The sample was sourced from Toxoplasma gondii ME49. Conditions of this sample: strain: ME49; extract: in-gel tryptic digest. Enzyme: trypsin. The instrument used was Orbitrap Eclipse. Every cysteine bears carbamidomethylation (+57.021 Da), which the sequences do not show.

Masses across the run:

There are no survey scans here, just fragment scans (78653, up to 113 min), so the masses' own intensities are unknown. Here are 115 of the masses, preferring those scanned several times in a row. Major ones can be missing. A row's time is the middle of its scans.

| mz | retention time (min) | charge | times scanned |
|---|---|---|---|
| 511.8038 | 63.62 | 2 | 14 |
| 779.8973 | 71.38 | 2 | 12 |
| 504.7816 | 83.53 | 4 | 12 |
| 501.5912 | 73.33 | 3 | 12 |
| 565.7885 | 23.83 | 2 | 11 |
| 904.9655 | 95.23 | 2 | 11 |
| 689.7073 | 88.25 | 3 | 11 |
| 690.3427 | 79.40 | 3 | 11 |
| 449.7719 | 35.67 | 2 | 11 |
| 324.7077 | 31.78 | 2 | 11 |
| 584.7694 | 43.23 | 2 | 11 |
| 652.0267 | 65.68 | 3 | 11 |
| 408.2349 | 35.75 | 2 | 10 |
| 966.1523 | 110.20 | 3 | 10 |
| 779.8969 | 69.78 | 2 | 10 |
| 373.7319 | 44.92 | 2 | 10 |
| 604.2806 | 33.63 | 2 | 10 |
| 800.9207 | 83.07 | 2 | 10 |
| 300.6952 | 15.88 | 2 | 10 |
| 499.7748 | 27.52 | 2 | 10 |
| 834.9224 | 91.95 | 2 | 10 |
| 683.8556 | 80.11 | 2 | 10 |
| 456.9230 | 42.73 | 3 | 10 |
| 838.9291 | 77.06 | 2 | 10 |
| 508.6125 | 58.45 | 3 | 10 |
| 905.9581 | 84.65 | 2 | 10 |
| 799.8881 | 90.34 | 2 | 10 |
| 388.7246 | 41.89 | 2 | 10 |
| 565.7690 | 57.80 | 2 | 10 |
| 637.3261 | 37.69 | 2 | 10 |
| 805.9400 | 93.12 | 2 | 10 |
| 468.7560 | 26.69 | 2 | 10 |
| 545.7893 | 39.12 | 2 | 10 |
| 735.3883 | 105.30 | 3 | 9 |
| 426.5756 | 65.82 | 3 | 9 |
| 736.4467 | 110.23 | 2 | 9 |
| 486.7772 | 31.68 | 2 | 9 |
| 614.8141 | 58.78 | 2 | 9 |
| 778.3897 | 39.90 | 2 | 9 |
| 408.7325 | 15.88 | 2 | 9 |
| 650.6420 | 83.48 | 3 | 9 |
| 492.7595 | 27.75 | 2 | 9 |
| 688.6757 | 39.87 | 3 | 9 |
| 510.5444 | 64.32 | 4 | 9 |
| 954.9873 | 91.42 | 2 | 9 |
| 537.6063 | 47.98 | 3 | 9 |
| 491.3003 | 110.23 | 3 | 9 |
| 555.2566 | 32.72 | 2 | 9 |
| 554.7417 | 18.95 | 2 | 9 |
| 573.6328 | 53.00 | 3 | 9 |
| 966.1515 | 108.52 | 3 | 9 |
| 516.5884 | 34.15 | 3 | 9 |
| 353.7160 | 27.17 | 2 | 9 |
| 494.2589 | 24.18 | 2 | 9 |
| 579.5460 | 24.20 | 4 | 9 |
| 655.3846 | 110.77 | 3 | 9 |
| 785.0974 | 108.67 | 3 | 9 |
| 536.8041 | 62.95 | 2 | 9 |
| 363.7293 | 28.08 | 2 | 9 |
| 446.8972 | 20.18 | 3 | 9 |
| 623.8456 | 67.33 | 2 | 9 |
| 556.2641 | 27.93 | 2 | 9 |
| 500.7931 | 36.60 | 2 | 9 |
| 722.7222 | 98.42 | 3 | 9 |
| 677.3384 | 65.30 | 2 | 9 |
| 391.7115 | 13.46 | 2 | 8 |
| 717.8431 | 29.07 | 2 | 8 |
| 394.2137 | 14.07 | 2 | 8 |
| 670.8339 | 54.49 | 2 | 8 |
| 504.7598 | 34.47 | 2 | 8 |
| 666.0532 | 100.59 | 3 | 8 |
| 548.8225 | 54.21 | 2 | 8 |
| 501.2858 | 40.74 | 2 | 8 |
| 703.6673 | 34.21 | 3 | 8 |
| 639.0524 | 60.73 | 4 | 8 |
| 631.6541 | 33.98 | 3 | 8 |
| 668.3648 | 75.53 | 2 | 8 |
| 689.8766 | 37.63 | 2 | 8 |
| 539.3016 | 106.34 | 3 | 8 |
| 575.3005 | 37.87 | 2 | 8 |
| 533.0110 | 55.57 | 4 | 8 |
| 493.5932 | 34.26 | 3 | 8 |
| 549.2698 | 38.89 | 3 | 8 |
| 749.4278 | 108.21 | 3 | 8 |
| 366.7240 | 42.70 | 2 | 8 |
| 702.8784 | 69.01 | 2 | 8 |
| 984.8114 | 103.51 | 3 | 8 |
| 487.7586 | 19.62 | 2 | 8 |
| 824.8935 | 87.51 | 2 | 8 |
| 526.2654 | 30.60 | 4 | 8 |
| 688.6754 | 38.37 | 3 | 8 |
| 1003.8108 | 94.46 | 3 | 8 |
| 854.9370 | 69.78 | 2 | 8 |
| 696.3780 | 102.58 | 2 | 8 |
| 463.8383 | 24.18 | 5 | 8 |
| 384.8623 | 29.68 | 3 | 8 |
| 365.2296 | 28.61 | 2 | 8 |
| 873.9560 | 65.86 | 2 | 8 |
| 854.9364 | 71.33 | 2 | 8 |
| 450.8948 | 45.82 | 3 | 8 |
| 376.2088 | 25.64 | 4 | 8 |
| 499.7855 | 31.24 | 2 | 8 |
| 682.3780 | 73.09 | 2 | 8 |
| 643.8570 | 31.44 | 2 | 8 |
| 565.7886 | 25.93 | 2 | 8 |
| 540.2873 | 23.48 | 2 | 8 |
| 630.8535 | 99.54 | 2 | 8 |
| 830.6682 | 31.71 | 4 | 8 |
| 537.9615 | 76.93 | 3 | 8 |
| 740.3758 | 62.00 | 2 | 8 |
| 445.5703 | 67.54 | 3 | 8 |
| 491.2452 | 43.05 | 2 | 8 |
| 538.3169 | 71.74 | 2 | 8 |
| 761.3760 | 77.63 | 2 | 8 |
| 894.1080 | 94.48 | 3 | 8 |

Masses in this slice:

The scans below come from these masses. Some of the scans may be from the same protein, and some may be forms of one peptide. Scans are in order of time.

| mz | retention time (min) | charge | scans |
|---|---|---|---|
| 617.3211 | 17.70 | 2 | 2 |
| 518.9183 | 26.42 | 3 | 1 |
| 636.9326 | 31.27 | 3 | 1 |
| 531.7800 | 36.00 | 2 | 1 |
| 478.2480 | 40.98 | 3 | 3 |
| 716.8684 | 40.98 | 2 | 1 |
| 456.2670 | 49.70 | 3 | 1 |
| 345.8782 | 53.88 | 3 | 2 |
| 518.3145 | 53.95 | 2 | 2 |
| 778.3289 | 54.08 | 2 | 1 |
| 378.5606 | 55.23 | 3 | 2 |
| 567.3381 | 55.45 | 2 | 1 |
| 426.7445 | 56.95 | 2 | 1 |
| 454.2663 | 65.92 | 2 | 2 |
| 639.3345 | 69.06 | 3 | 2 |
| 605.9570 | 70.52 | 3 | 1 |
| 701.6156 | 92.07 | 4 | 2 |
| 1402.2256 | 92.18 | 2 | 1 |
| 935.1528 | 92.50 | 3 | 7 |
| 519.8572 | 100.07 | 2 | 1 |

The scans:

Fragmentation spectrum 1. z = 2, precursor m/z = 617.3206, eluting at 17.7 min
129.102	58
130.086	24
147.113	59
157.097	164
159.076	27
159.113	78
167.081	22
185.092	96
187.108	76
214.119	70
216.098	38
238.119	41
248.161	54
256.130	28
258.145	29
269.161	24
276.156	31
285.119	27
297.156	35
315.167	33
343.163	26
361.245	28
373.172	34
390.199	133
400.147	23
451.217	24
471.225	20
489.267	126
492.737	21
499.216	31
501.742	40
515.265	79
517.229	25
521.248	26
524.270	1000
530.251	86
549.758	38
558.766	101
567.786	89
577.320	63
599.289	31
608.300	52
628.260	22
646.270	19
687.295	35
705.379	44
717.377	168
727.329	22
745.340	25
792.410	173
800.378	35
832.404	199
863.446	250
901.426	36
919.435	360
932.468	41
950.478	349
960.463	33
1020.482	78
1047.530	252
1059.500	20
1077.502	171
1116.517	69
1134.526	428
Candidate: VSPSASQSEITK
Estimated confidence: high
Protein: DnaJ domain-containing protein (TGME49_315690, A0A125YK84)
Annotation:
524.270 y10^2+
950.478 y9
1047.530 y10
863.446 y8
792.410 y7
157.097 internal SP-CO
185.092 internal SP
567.786 y11^2+
515.265 y10-H2O^2+
159.113 a2
187.108 b2
577.320 y5
147.113 y1
129.102 y1-H2O
248.161 y2
705.379 y6
238.119 internal PSA-H2O
932.468 y9-H2O
216.098 internal SQ
361.245 y3
256.130 internal PSA
159.076 internal SA
343.163 internal SPSA
130.086 y1-NH3
727.329 b8-NH3
167.081 internal SP-H2O

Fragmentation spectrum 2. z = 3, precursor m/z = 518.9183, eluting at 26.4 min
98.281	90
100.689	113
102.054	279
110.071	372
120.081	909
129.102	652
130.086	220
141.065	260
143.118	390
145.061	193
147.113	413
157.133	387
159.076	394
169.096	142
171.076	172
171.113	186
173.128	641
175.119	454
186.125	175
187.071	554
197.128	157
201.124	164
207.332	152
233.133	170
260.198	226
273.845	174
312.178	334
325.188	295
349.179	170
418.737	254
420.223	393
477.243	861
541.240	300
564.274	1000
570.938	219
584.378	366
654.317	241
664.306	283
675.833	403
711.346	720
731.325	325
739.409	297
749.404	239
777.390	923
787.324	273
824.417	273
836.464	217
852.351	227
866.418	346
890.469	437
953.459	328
Candidate: GEETGKEIFSGASSR
Estimated confidence: high
Protein: Nucleoporin FG repeat region protein (TGME49_313430, S8EXW7)
Annotation:
564.274 y6
120.081 immonium F
477.243 y5
711.346 y7
187.071 b2
175.119 y1
675.833 y13-H2O^2+
159.076 a2
420.223 y4
953.459 y9
731.325 b7
102.054 immonium E
824.417 y8
349.179 y3

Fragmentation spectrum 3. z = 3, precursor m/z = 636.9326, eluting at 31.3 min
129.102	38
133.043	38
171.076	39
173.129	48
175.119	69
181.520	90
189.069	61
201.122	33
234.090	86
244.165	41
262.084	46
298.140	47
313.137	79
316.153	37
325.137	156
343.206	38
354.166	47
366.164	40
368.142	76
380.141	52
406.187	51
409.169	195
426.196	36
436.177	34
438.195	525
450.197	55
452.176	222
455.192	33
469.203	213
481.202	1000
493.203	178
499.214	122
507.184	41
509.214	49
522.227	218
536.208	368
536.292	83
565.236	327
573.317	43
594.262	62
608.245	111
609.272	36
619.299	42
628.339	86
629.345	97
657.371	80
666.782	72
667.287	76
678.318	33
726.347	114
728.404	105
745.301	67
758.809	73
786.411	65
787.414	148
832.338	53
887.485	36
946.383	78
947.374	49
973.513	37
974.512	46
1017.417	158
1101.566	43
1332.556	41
Candidate: CTDSIDSIANSHSDACR
Estimated confidence: fairly high
Protein: Nucleoporin FG repeat region protein (TGME49_313430, S8EXW7)
Annotation:
1017.417 y9
608.245 y5
234.090 a2
946.383 y8
667.287 y12^2+ M+1
666.782 y12^2+
175.119 y1
745.301 y6
832.338 y7
406.187 y3
509.214 y9^2+
262.084 b2
1332.556 y12
133.043 a1
609.272 y11^2+

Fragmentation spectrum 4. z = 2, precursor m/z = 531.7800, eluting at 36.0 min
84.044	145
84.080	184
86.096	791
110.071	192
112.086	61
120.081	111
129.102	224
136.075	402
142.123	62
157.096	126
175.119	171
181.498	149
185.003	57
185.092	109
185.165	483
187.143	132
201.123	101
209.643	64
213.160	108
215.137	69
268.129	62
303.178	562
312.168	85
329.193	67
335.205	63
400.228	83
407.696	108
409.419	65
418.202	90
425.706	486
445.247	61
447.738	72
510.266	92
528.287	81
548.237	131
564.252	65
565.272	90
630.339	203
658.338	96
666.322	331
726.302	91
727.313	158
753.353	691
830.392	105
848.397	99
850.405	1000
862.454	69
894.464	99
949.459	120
Candidate: VIPSTFDQR
Estimated confidence: fairly high
Protein: Nucleoporin FG repeat region protein (TGME49_313430, S8EXW7)
Annotation:
850.405 y7
86.096 immonium L/I
753.353 y6
303.178 y2
425.706 y7^2+
185.165 a2
666.322 y5
175.119 y1
84.044 immonium Q-NH3
548.237 internal PSTFD
157.096 internal PS-CO
120.081 immonium F
185.092 internal PS
213.160 b2
565.272 y4
418.202 y3
112.086 immonium R-NH3

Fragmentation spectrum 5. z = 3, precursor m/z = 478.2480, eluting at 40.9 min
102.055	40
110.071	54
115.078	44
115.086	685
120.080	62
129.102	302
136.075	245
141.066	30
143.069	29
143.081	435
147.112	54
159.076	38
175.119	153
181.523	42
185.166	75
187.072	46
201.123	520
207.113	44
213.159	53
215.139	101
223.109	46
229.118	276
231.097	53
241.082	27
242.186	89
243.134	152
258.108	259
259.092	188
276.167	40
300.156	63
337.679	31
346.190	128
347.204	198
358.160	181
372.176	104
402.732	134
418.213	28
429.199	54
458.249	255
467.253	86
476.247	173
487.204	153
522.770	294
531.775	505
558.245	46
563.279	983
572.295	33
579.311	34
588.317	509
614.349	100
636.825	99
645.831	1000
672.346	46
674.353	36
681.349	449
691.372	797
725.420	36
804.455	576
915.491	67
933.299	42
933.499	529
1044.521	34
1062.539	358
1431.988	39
Candidate: AADLEELKSEATR
Estimated confidence: high
Protein: DnaJ domain-containing protein (TGME49_315690, A0A125YK84)
Annotation:
645.831 y11^2+
563.279 y5
691.372 y6
115.086 a2
804.455 y7
933.499 y8
201.123 internal DL-CO
588.317 y10^2+
531.775 y9^2+
681.349 y12^2+
143.081 b2
1062.539 y9
522.770 y9-H2O^2+
229.118 internal DL
258.108 b3
458.249 y8-H2O^2+
347.204 y3
259.092 internal EE
358.160 internal DLE
476.247 y4
175.119 y1
487.204 internal DLEE
243.134 internal LE
402.732 y7^2+
346.190 y6^2+
372.176 internal LEE
215.139 internal LE-CO
636.825 y11-H2O^2+
242.186 internal LK
467.253 y8^2+
915.491 y8-H2O
300.156 internal ADL
429.199 internal ADLE
231.097 internal EE-CO
187.072 internal AD
672.346 y12-H2O^2+
102.055 immonium E
276.167 y2
159.076 internal AD-CO
674.353 y6-NH3
579.311 y10-H2O^2+
337.679 y6-NH3^2+
241.082 internal EE-H2O

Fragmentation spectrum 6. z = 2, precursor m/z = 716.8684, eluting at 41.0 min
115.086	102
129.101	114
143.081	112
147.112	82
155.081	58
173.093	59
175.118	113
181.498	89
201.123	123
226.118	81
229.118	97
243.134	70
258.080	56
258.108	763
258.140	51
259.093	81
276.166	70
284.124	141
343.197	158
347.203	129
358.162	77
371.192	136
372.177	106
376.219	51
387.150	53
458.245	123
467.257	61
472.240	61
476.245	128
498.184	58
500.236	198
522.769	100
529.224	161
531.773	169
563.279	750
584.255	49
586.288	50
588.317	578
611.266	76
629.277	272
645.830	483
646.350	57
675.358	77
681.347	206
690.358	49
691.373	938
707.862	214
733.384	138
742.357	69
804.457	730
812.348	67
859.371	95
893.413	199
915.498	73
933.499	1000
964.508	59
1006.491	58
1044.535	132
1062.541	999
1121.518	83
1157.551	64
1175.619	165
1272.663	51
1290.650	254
Same neutral mass as scan 5, at another charge and at about the same time. Shared peaks include scan 5's y7, y8, y8^2+, y9, y9^2+, y10^2+, y11^2+ and y12^2+.
Candidate: AADLEELKSEATR
Estimated confidence: high
Protein: DnaJ domain-containing protein (TGME49_315690, A0A125YK84)
Annotation:
933.499 y8
1062.541 y9
691.373 y6
258.108 b3
563.279 y5
804.457 y7
588.317 y10^2+
645.830 y11^2+
629.277 b6
1290.650 y11
707.862 precursor-H2O^2+
681.347 y12^2+
500.236 b5
531.773 y9^2+
1175.619 y10
343.197 a4
371.192 b4
1044.535 y9-H2O
347.203 y3
476.245 y4
201.123 internal DL-CO
175.118 y1
143.081 b2
372.177 internal LEE
115.086 a2
522.769 y9-H2O^2+
229.118 internal DL
259.093 internal EE
358.162 internal DLE
611.266 b6-H2O
243.134 internal LE
276.166 y2
742.357 b7
472.240 a5
467.257 y8^2+
173.093 internal AT
155.081 internal AT-H2O

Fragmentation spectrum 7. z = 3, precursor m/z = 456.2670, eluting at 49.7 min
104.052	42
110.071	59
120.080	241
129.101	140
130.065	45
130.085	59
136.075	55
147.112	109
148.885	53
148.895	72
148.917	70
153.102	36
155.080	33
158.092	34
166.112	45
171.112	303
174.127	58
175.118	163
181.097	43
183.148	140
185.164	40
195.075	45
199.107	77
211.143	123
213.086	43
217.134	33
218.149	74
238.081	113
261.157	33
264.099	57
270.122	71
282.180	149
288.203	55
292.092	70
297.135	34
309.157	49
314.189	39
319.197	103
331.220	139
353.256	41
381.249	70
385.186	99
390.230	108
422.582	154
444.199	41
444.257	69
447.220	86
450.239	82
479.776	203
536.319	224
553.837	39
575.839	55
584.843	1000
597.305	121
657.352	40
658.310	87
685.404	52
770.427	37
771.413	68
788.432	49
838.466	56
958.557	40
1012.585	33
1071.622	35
Candidate: TPPLAVLTAGDRR
Estimated confidence: high
Protein: Nucleoporin FG repeat region protein (TGME49_313430, S8EXW7)
Annotation:
584.843 y11^2+
171.112 a2
536.319 y10^2+
479.776 y9^2+
175.118 y1
422.582 y12^3+
282.180 internal PLA
183.148 internal PL-CO
331.220 y2
211.143 internal PL
390.230 y11^3+
199.107 b2
381.249 internal PLAV
444.257 y8^2+
771.413 y7-NH3
575.839 y11-H2O^2+
788.432 y7
166.112 y2^2+
181.097 b2-H2O
657.352 y6-H2O
958.557 y9
314.189 y2-NH3
770.427 y7-H2O
1071.622 y10
158.092 y1-NH3

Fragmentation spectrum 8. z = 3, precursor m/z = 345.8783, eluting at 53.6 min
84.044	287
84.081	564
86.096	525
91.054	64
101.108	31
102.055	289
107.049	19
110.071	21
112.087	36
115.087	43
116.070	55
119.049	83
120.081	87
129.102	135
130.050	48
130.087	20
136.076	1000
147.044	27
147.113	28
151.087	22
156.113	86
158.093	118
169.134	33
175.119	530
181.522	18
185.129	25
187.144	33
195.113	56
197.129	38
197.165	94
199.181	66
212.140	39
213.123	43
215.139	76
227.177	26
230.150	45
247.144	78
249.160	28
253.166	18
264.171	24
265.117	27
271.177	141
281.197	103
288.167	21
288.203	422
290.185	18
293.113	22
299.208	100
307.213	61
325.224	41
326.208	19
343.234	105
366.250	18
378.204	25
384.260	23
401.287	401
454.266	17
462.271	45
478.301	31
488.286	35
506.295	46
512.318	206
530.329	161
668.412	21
Candidate: KTLYELLR
Estimated confidence: high
Protein: DnaJ domain-containing protein (TGME49_315690, A0A125YK84)
Annotation:
136.076 immonium Y
84.081 immonium K-NH3
175.119 y1
86.096 immonium L/I
288.203 y2
401.287 y3
102.055 immonium E
84.044 immonium E-H2O
512.318 y4-H2O
530.329 y4
271.177 y2-NH3
158.093 y1-NH3
343.234 b3
215.139 internal TL
199.181 internal LL-CO
506.295 b4
230.150 b2
213.123 b2-NH3
325.224 b3-H2O
212.140 b2-H2O
197.129 internal TL-H2O
112.087 immonium R-NH3
488.286 b4-H2O
187.144 internal TL-CO
101.108 a1
478.301 a4
265.117 internal YE-CO
227.177 internal LL
378.204 internal TLY
384.260 y3-NH3
293.113 internal YE
326.208 b3-NH3
454.266 y7^2+

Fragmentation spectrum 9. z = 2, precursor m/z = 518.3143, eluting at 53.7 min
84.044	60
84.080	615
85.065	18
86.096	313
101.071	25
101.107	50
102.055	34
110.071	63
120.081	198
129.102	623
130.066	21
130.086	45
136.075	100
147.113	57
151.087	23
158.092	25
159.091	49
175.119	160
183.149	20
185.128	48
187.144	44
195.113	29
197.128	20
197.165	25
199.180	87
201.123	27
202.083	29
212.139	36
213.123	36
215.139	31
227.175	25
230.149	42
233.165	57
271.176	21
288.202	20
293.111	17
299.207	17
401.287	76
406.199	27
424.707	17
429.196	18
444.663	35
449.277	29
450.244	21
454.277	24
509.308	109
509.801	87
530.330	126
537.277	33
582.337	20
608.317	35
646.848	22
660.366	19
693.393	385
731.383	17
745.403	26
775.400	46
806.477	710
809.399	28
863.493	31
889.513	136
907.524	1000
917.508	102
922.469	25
Same neutral mass as scan 8, in a different charge state and at about the same time. The peaks in common include that scan's b2, y1, y2, y3 and y4.
Candidate: KTLYELLR
Estimated confidence: high
Protein: DnaJ domain-containing protein (TGME49_315690, A0A125YK84)
Annotation:
907.524 y7
806.477 y6
84.080 immonium K-NH3
693.393 y5
86.096 immonium L/I
175.119 y1
889.513 y7-H2O
530.330 y4
509.308 precursor-H2O^2+
136.075 immonium Y
509.801 precursor-NH3^2+
199.180 internal LL-CO
401.287 y3
84.044 immonium E-H2O
101.107 a1
187.144 internal TL-CO
230.149 b2
212.139 b2-H2O
213.123 b2-NH3
102.055 immonium E
215.139 internal TL
406.199 internal LYE
227.175 internal LL
158.092 y1-NH3
271.176 y2-NH3
288.202 y2
197.128 internal TL-H2O
293.111 internal YE

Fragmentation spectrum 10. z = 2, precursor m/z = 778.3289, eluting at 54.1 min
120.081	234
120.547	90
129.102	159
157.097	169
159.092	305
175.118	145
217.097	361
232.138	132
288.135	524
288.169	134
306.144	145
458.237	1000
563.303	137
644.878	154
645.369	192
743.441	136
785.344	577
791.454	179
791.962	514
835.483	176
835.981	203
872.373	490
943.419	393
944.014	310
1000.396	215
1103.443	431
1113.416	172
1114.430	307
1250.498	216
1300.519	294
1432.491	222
Candidate: FSAFCASPDDPEGR
Estimated confidence: high
Protein: Nucleoporin FG repeat region protein (TGME49_313430, S8EXW7)
Annotation:
458.237 y4
785.344 y7
288.135 b3-H2O
872.373 y8
1103.443 y10
943.419 y9
217.097 b2-H2O
120.081 immonium F
1250.498 y11
175.118 y1
306.144 b3
232.138 y2

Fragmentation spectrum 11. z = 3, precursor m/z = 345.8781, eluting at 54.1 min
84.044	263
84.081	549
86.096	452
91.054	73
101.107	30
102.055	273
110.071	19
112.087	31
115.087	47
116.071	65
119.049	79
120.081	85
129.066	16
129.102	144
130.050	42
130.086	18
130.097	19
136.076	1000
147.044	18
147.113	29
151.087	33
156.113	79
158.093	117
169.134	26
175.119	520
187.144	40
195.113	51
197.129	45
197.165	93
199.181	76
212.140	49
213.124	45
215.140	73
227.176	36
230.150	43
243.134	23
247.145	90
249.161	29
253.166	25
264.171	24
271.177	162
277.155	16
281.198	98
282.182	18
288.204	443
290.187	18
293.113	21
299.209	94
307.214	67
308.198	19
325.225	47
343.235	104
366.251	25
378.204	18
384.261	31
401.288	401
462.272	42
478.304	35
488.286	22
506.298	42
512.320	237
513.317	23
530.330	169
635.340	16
Same precursor as scan 8 and at about the same time. The peaks in common include scan 8's b2, b3, b4, y1, y2, y3 and y4.
Candidate: KTLYELLR
Estimated confidence: high
Protein: DnaJ domain-containing protein (TGME49_315690, A0A125YK84)
Annotation:
136.076 immonium Y
84.081 immonium K-NH3
175.119 y1
86.096 immonium L/I
288.204 y2
401.288 y3
102.055 immonium E
84.044 immonium E-H2O
512.320 y4-H2O
530.330 y4
271.177 y2-NH3
158.093 y1-NH3
343.235 b3
199.181 internal LL-CO
215.140 internal TL
212.140 b2-H2O
325.225 b3-H2O
197.129 internal TL-H2O
213.124 b2-NH3
230.150 b2
506.298 b4
187.144 internal TL-CO
227.176 internal LL
478.304 a4
112.087 immonium R-NH3
384.261 y3-NH3
101.107 a1
249.161 internal LY-CO
243.134 internal EL
488.286 b4-H2O
293.113 internal YE
378.204 internal TLY
277.155 internal LY
635.340 b5

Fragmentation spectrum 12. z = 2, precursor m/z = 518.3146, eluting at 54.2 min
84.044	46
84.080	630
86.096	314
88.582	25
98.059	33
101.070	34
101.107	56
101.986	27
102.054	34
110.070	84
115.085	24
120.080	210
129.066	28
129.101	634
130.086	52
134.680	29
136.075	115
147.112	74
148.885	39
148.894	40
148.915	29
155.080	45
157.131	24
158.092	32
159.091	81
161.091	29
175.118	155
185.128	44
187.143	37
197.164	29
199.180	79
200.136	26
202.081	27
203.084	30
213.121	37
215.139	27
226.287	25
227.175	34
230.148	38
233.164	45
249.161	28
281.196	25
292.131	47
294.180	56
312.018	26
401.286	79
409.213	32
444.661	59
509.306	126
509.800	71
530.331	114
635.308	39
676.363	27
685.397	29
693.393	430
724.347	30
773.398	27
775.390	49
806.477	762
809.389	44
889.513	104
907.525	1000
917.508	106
Same precursor as scan 9 and at about the same time. Recurring here: that scan's b2, y1, y3, y4, y5, y6 and y7.
Candidate: KTLYELLR
Estimated confidence: high
Protein: DnaJ domain-containing protein (TGME49_315690, A0A125YK84)
Annotation:
907.525 y7
806.477 y6
84.080 immonium K-NH3
693.393 y5
86.096 immonium L/I
175.118 y1
509.306 precursor-H2O^2+
136.075 immonium Y
530.331 y4
889.513 y7-H2O
199.180 internal LL-CO
401.286 y3
509.800 precursor-NH3^2+
101.107 a1
84.044 immonium E-H2O
230.148 b2
213.121 b2-NH3
187.143 internal TL-CO
102.054 immonium E
227.175 internal LL
158.092 y1-NH3
676.363 y5-NH3
215.139 internal TL

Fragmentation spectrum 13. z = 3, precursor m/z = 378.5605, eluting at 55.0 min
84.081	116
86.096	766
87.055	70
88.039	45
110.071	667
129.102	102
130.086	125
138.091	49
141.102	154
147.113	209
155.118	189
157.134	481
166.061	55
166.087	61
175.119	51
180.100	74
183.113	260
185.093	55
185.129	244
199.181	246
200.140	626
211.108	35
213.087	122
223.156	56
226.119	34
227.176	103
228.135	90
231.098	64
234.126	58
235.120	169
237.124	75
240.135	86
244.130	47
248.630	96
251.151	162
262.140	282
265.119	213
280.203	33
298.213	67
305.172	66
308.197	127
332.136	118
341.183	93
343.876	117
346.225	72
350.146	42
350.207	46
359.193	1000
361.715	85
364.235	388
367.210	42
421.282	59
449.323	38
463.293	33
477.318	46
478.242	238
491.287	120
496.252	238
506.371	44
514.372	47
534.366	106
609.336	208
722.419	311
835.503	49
Candidate: NLALLLHPDK
Estimated confidence: high
Protein: DnaJ domain-containing protein (TGME49_315690, A0A125YK84)
Annotation:
359.193 y3
86.096 immonium L/I
110.071 immonium H
200.140 a2
157.134 internal LA-CO
364.235 internal LLH
722.419 y6
262.140 y2
199.181 internal LL-CO
185.129 internal LA
478.242 y4-H2O
496.252 y4
147.113 y1
609.336 y5
235.120 internal HP
251.151 internal LH
130.086 y1-NH3
213.087 internal PD
84.081 immonium K-NH3
227.176 internal LL
129.102 y1-H2O
248.630 y4^2+
341.183 y3-H2O
228.135 b2
361.715 y6^2+
180.100 y3^2+
87.055 a1
298.213 internal LAL
305.172 y5^2+
223.156 internal LH-CO
185.093 internal PD-CO
835.503 y7
244.130 y2-H2O
477.318 internal LLLH
88.039 immonium D
350.146 internal HPD
211.108 b2-NH3

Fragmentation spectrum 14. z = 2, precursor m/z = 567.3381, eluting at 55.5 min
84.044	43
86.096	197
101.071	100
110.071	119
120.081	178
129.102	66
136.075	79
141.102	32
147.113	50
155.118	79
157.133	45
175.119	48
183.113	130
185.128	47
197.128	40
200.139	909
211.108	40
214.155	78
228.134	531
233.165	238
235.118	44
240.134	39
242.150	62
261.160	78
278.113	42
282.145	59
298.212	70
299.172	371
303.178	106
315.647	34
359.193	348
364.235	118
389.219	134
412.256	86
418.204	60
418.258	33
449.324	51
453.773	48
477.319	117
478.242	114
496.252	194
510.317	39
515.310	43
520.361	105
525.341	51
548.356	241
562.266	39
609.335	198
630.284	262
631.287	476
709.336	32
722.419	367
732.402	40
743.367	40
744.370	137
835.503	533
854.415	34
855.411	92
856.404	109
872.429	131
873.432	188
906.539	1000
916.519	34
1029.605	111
The same neutral mass as scan 13, in a different charge state and at about the same time. The peaks in common include that scan's b2, y1, y3, y4, y5, y6 and y7.
Candidate: NLALLLHPDK
Estimated confidence: high
Protein: DnaJ domain-containing protein (TGME49_315690, A0A125YK84)
Annotation:
906.539 y8
200.139 a2
835.503 y7
228.134 b2
299.172 b3
722.419 y6
359.193 y3
609.335 y5
86.096 immonium L/I
496.252 y4
110.071 immonium H
364.235 internal LLH
477.319 internal LLLH
478.242 y4-H2O
412.256 b4
298.212 internal LAL
129.102 y1-H2O
282.145 b3-NH3
525.341 b5
147.113 y1
453.773 y8^2+
185.128 internal LA
157.133 internal LA-CO
235.118 internal HP
211.108 b2-NH3
510.317 y9^2+
418.258 y7^2+

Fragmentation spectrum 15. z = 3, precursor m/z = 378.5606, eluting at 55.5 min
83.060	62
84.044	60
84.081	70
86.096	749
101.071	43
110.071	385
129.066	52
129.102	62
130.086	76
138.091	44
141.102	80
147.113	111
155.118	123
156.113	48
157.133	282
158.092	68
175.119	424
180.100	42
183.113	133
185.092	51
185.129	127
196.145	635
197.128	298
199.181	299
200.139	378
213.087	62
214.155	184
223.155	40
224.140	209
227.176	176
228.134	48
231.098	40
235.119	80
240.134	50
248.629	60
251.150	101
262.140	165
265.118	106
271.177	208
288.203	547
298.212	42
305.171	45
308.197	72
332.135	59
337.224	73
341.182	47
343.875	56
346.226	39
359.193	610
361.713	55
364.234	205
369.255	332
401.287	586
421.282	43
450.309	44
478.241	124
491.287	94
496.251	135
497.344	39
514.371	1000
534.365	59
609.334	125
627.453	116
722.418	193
The same precursor as scan 13. The peaks in common include scan 13's y3, y3^2+, y4, y4^2+, y5, y5^2+, y6 and y6^2+.
Candidate: NLALLLHPDK
Estimated confidence: high
Protein: DnaJ domain-containing protein (TGME49_315690, A0A125YK84)
Annotation:
86.096 immonium L/I
359.193 y3
110.071 immonium H
200.139 a2
271.177 a3
364.234 internal LLH
722.418 y6
262.140 y2
496.251 y4
609.334 y5
478.241 y4-H2O
147.113 y1
130.086 y1-NH3
84.081 immonium K-NH3
129.102 y1-H2O
248.629 y4^2+
361.713 y6^2+
228.134 b2
341.182 y3-H2O
305.171 y5^2+
180.100 y3^2+
298.212 internal LAL

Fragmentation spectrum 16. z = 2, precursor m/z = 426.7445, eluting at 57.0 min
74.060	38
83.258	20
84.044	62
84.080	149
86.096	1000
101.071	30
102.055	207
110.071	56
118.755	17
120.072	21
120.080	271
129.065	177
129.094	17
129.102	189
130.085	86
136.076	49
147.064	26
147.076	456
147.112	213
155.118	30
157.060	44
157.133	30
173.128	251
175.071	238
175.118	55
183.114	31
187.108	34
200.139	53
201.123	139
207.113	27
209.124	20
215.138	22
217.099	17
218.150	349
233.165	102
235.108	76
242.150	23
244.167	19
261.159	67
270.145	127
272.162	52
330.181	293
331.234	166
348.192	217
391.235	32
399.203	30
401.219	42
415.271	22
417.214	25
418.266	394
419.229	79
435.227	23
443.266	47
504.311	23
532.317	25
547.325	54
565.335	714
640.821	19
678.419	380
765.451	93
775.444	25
Candidate: SSLFSLAK
Estimated confidence: high
Protein: Nucleoporin FG repeat region protein (TGME49_313430, S8EXW7)
Annotation:
86.096 immonium L/I
565.335 y5
147.076 a2
418.266 y4
678.419 y6
218.150 y2
330.181 internal SLF-H2O
120.080 immonium F
175.071 b2
348.192 internal SLF
147.112 y1
129.102 y1-H2O
331.234 y3
84.080 immonium K-NH3
201.123 y2-NH3
270.145 b3-H2O
233.165 internal LF-CO
765.451 y7
130.085 y1-NH3
419.229 internal FSLA
235.108 internal FS
261.159 internal LF
547.325 y5-H2O
200.139 y2-H2O
272.162 internal SLA
157.060 b2-H2O
207.113 internal FS-CO
417.214 b4-H2O
435.227 b4
217.099 internal FS-H2O

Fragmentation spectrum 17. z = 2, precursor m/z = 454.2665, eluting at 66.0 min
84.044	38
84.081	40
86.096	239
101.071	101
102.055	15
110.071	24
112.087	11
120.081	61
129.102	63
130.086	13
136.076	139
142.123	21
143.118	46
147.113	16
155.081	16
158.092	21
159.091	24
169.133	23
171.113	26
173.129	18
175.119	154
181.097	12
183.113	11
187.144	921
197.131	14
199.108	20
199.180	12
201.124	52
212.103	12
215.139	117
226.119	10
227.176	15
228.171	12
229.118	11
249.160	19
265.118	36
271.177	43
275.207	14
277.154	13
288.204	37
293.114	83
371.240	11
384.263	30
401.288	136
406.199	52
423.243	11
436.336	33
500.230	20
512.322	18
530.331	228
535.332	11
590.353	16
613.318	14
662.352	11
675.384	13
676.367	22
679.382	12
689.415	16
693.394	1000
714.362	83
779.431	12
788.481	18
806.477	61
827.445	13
Against scan 11, this peptide measures about 128.09 Da lighter. Shared peaks include scan 11's y1, y2, y3 and y4. Moved by the same mass: that scan's b3 to 215.139 (b2 here).
Candidate: TLYELLR
Estimated confidence: high
Protein: DnaJ domain-containing protein (TGME49_315690, A0A125YK84)
Annotation:
693.394 y5
187.144 a2
86.096 immonium L/I
530.331 y4
175.119 y1
136.076 immonium Y
401.288 y3
215.139 b2
293.114 internal YE
806.477 y6
406.199 internal LYE
271.177 y2-NH3
84.044 immonium E-H2O
288.204 y2
265.118 internal YE-CO
384.263 y3-NH3
676.367 y5-NH3
158.092 y1-NH3
249.160 internal LY-CO
512.322 y4-H2O
102.055 immonium E
227.176 internal LL
197.131 b2-H2O
675.384 y5-H2O
277.154 internal LY
199.180 internal LL-CO
112.087 immonium R-NH3

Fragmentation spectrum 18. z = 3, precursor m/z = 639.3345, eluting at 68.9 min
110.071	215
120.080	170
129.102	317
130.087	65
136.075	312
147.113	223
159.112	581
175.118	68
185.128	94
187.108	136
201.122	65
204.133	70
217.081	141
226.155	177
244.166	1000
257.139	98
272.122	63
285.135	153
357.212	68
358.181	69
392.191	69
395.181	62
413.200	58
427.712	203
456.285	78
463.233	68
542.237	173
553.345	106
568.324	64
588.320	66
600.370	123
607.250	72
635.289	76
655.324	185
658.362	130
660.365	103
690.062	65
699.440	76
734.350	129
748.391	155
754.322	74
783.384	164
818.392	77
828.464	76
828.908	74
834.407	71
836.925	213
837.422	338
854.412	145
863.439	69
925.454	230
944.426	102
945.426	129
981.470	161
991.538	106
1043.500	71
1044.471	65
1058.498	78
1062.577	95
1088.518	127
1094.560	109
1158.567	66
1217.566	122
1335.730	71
Candidate: HFQELQAAYEVLKDPK
Estimated confidence: high
Protein: DnaJ domain-containing protein (TGME49_315690, A0A125YK84)
Annotation:
244.166 y2
837.422 b14^2+ M+1
129.102 y1-H2O
136.075 immonium Y
925.454 b8
147.113 y1
110.071 immonium H
836.925 b14^2+
427.712 b7^2+
655.324 b5
226.155 y2-H2O
542.237 b4
120.080 immonium F
783.384 b6
285.135 b2
854.412 b7
1088.518 b9
600.370 y5
1217.566 b10
991.538 y8
257.139 a2
1062.577 y9
456.285 internal VLKD
699.440 y6
392.191 b6^2+
463.233 b8^2+
357.212 internal LKD
130.087 y1-NH3
395.181 b3-H2O
413.200 b3

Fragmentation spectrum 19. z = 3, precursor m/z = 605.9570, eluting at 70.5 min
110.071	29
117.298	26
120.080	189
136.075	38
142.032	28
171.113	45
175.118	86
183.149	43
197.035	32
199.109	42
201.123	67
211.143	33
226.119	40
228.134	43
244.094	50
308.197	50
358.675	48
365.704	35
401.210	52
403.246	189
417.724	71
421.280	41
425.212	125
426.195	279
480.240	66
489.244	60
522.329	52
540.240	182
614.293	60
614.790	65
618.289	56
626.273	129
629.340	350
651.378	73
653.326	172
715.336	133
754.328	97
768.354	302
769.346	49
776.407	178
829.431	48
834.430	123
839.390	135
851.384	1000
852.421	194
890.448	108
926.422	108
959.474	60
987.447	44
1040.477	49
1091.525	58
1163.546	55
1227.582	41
Candidate: RVFPEFNSADIDSYR
Estimated confidence: fairly high
Protein: DnaJ domain-containing protein (TGME49_315690, A0A125YK84)
Annotation:
629.340 b5
768.354 y6
403.246 b3
120.080 b2-NH3^2+
540.240 y4
776.407 b6
653.326 y5
839.390 y7
425.212 y3
890.448 b7
926.422 y8
175.118 y1
480.240 b8-H2O^2+
959.474 b8-H2O
489.244 b8^2+
1163.546 b10
1040.477 y9
136.075 immonium Y

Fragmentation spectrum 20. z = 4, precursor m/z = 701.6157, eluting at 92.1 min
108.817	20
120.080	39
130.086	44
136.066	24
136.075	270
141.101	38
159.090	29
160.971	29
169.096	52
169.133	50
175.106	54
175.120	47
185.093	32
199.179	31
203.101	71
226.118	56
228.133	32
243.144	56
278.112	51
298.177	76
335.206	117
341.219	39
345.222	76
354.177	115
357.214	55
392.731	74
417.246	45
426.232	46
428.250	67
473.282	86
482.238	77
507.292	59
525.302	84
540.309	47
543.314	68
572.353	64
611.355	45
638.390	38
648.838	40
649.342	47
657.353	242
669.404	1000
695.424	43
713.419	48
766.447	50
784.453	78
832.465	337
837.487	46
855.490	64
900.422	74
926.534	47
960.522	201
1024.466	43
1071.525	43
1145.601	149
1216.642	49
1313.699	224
Candidate: TTIAGVIGAAAAYNDTPAGQQYPVQGLR
Estimated confidence: high
Protein: Mitochondrial association factor 1 form b1 (MAF1b1, A0A140H546)
Annotation:
669.404 y6
832.465 y7
136.075 immonium Y
657.353 y12^2+
1313.699 y12
960.522 y8
1145.601 y10
335.206 y6^2+
354.177 internal PAGQ
473.282 y4
525.302 b6-H2O
784.453 b9
482.238 internal PAGQQ
298.177 b3-H2O
345.222 y3
203.101 b2
543.314 b6
572.353 y5
855.490 b10
226.118 internal PAG
175.106 a2
169.096 internal PA
278.112 internal YN
766.447 b9-H2O
1216.642 y11
713.419 b8
649.342 y12-NH3^2+ M+1
175.120 y1
926.534 b11
837.487 b10-H2O
426.232 b5-H2O
648.838 y12-NH3^2+
341.219 internal IAGV
638.390 b7-H2O
141.101 internal PA-CO
228.133 internal VQ
185.093 b2-H2O

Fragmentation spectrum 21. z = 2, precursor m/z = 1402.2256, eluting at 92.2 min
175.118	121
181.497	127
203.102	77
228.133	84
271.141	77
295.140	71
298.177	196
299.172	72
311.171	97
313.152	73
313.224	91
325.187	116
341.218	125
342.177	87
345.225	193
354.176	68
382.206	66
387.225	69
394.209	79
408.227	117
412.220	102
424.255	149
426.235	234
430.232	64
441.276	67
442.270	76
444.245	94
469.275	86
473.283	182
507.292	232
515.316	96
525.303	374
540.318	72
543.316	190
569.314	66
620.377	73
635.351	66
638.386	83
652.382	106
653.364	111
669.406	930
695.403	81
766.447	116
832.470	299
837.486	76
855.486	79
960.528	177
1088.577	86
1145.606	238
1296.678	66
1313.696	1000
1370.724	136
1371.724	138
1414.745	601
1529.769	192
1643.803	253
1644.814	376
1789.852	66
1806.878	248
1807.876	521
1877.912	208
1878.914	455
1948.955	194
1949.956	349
Same neutral mass as scan 20, in a different charge state and at about the same time. The peaks in common include scan 20's y1, y3, y4, y6, y7, y8, y10 and y12.
Candidate: TTIAGVIGAAAAYNDTPAGQQYPVQGLR
Estimated confidence: high
Protein: Mitochondrial association factor 1 form b1 (MAF1b1, A0A140H546)
Annotation:
1313.696 y12
669.406 y6
1414.745 y13
1807.876 y16 M+1
1878.914 y17 M+1
1644.814 y15 M+1
525.303 b6-H2O
1949.956 y18 M+1
832.470 y7
1643.803 y15
1806.878 y16
1145.606 y10
426.235 b5-H2O
1877.912 y17
298.177 b3-H2O
1948.955 y18
345.225 y3
1529.769 y14
543.316 b6
473.283 y4
960.528 y8
341.218 internal IAGV
175.118 y1
766.447 b9-H2O
325.187 internal PVQ
652.382 y6-NH3
515.316 a6
444.245 b5
1088.577 y9
228.133 internal VQ
638.386 b7-H2O
695.403 b8-H2O
855.486 b10
271.141 internal GAAA
203.102 b2
837.486 b10-H2O
299.172 internal QGL
387.225 b4
354.176 internal PAGQ
1296.678 y12-NH3
382.206 internal PVQG
1789.852 y16-NH3

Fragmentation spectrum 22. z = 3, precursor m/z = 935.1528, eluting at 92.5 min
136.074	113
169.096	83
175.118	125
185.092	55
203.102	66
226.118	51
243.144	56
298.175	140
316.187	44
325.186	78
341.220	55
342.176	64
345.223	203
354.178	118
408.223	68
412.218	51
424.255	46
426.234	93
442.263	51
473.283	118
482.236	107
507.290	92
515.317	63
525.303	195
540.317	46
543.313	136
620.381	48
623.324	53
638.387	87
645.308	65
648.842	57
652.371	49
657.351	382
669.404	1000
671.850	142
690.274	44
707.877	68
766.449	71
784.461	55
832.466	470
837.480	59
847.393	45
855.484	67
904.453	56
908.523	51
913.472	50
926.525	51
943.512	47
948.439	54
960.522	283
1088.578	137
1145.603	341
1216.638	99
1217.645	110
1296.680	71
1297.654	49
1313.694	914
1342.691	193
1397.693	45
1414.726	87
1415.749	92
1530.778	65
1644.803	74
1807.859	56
Same neutral mass as scan 21, in a different charge state and at about the same time. Shared peaks include scan 21's y4, y6, y7, y8, y9, y10, y12 and y13.
Candidate: TTIAGVIGAAAAYNDTPAGQQYPVQGLR
Estimated confidence: high
Protein: Mitochondrial association factor 1 form b1 (MAF1b1, A0A140H546)
Annotation:
669.404 y6
1313.694 y12
832.466 y7
657.351 y12^2+
1145.603 y10
960.522 y8
345.223 y3
525.303 b6-H2O
1342.691 y27-H2O^2+
298.175 b3-H2O
1088.578 y9
543.313 b6
175.118 y1
473.283 y4
354.178 internal PAGQ
136.074 immonium Y
1217.645 y11 M+1
482.236 internal PAGQQ
1216.638 y11
426.234 b5-H2O
638.387 b7-H2O
1414.726 y13
169.096 internal PA
325.186 internal PVQ
766.449 b9-H2O
1296.680 y12-NH3
707.877 y13^2+
408.223 y7-NH3^2+
855.484 b10
203.102 b2
515.317 a6
837.480 b10-H2O
648.842 y12-NH3^2+
185.092 b2-H2O
784.461 b9
341.220 internal IAGV
908.523 b11-H2O
926.525 b11
226.118 internal PAG
652.371 y6-NH3
943.512 y8-NH3
1397.693 y13-NH3
316.187 b3

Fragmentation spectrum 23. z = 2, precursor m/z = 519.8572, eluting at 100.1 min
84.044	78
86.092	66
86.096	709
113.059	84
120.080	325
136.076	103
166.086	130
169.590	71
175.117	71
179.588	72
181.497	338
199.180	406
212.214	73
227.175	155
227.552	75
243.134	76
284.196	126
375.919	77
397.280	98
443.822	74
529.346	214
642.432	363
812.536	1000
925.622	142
Candidate: LLGLLALGLR
Estimated confidence: high
Protein: Nucleoporin FG repeat region protein (TGME49_313430, S8EXW7)
Annotation:
812.536 y8
86.096 immonium L/I
199.180 a2
642.432 y6
529.346 y5
227.175 b2
925.622 y9
284.196 b3
397.280 b4
175.117 y1

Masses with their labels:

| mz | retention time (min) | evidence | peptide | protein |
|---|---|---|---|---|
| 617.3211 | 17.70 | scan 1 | VSPSASQSEITK | DnaJ domain-containing protein (A0A125YK84) |
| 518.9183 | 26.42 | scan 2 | GEETGKEIFSGASSR | Nucleoporin FG repeat region protein (S8EXW7) |
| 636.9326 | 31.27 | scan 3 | CTDSIDSIANSHSDACR | Nucleoporin FG repeat region protein (S8EXW7) |
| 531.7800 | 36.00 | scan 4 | VIPSTFDQR | Nucleoporin FG repeat region protein (S8EXW7) |
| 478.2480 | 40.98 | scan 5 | AADLEELKSEATR | DnaJ domain-containing protein (A0A125YK84) |
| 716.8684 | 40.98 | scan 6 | AADLEELKSEATR | DnaJ domain-containing protein (A0A125YK84) |
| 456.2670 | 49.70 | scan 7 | TPPLAVLTAGDRR | Nucleoporin FG repeat region protein (S8EXW7) |
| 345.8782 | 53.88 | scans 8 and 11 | KTLYELLR | DnaJ domain-containing protein (A0A125YK84) |
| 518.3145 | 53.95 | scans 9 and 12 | KTLYELLR | DnaJ domain-containing protein (A0A125YK84) |
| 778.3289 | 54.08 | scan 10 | FSAFCASPDDPEGR | Nucleoporin FG repeat region protein (S8EXW7) |
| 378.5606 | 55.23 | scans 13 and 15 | NLALLLHPDK | DnaJ domain-containing protein (A0A125YK84) |
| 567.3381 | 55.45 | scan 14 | NLALLLHPDK | DnaJ domain-containing protein (A0A125YK84) |
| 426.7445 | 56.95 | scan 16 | SSLFSLAK | Nucleoporin FG repeat region protein (S8EXW7) |
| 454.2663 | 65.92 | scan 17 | TLYELLR | DnaJ domain-containing protein (A0A125YK84) |
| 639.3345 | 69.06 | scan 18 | HFQELQAAYEVLKDPK | DnaJ domain-containing protein (A0A125YK84) |
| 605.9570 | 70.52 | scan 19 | RVFPEFNSADIDSYR | DnaJ domain-containing protein (A0A125YK84) |
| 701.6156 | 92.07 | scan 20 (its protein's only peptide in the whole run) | TTIAGVIGAAAAYNDTPAGQQYPVQGLR | MAF1b1 (rests on one peptide) |
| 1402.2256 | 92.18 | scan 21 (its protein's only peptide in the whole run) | TTIAGVIGAAAAYNDTPAGQQYPVQGLR | MAF1b1 (rests on one peptide) |
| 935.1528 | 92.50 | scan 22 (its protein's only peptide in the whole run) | TTIAGVIGAAAAYNDTPAGQQYPVQGLR | MAF1b1 (rests on one peptide) |
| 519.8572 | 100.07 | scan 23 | LLGLLALGLR | Nucleoporin FG repeat region protein (S8EXW7) |

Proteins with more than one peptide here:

- Scans 1, 5, 6, 8, 9, 11, 12, 13, 14, 15, 17, 18 and 19: 7 peptides of DnaJ domain-containing protein (TGME49_315690, A0A125YK84). These scans cover residues 20-39, 43-52, 71-99 and 127-141 of its 293 residues.
- Scans 2, 3, 4, 7, 10, 16 and 23: 7 peptides of Nucleoporin FG repeat region protein (TGME49_313430, S8EXW7). These scans cover residues 4721-4745, 4835-4844, 4995-5008, 5045-5053, 5267-5279 and 5573-5587 of its 5638 residues.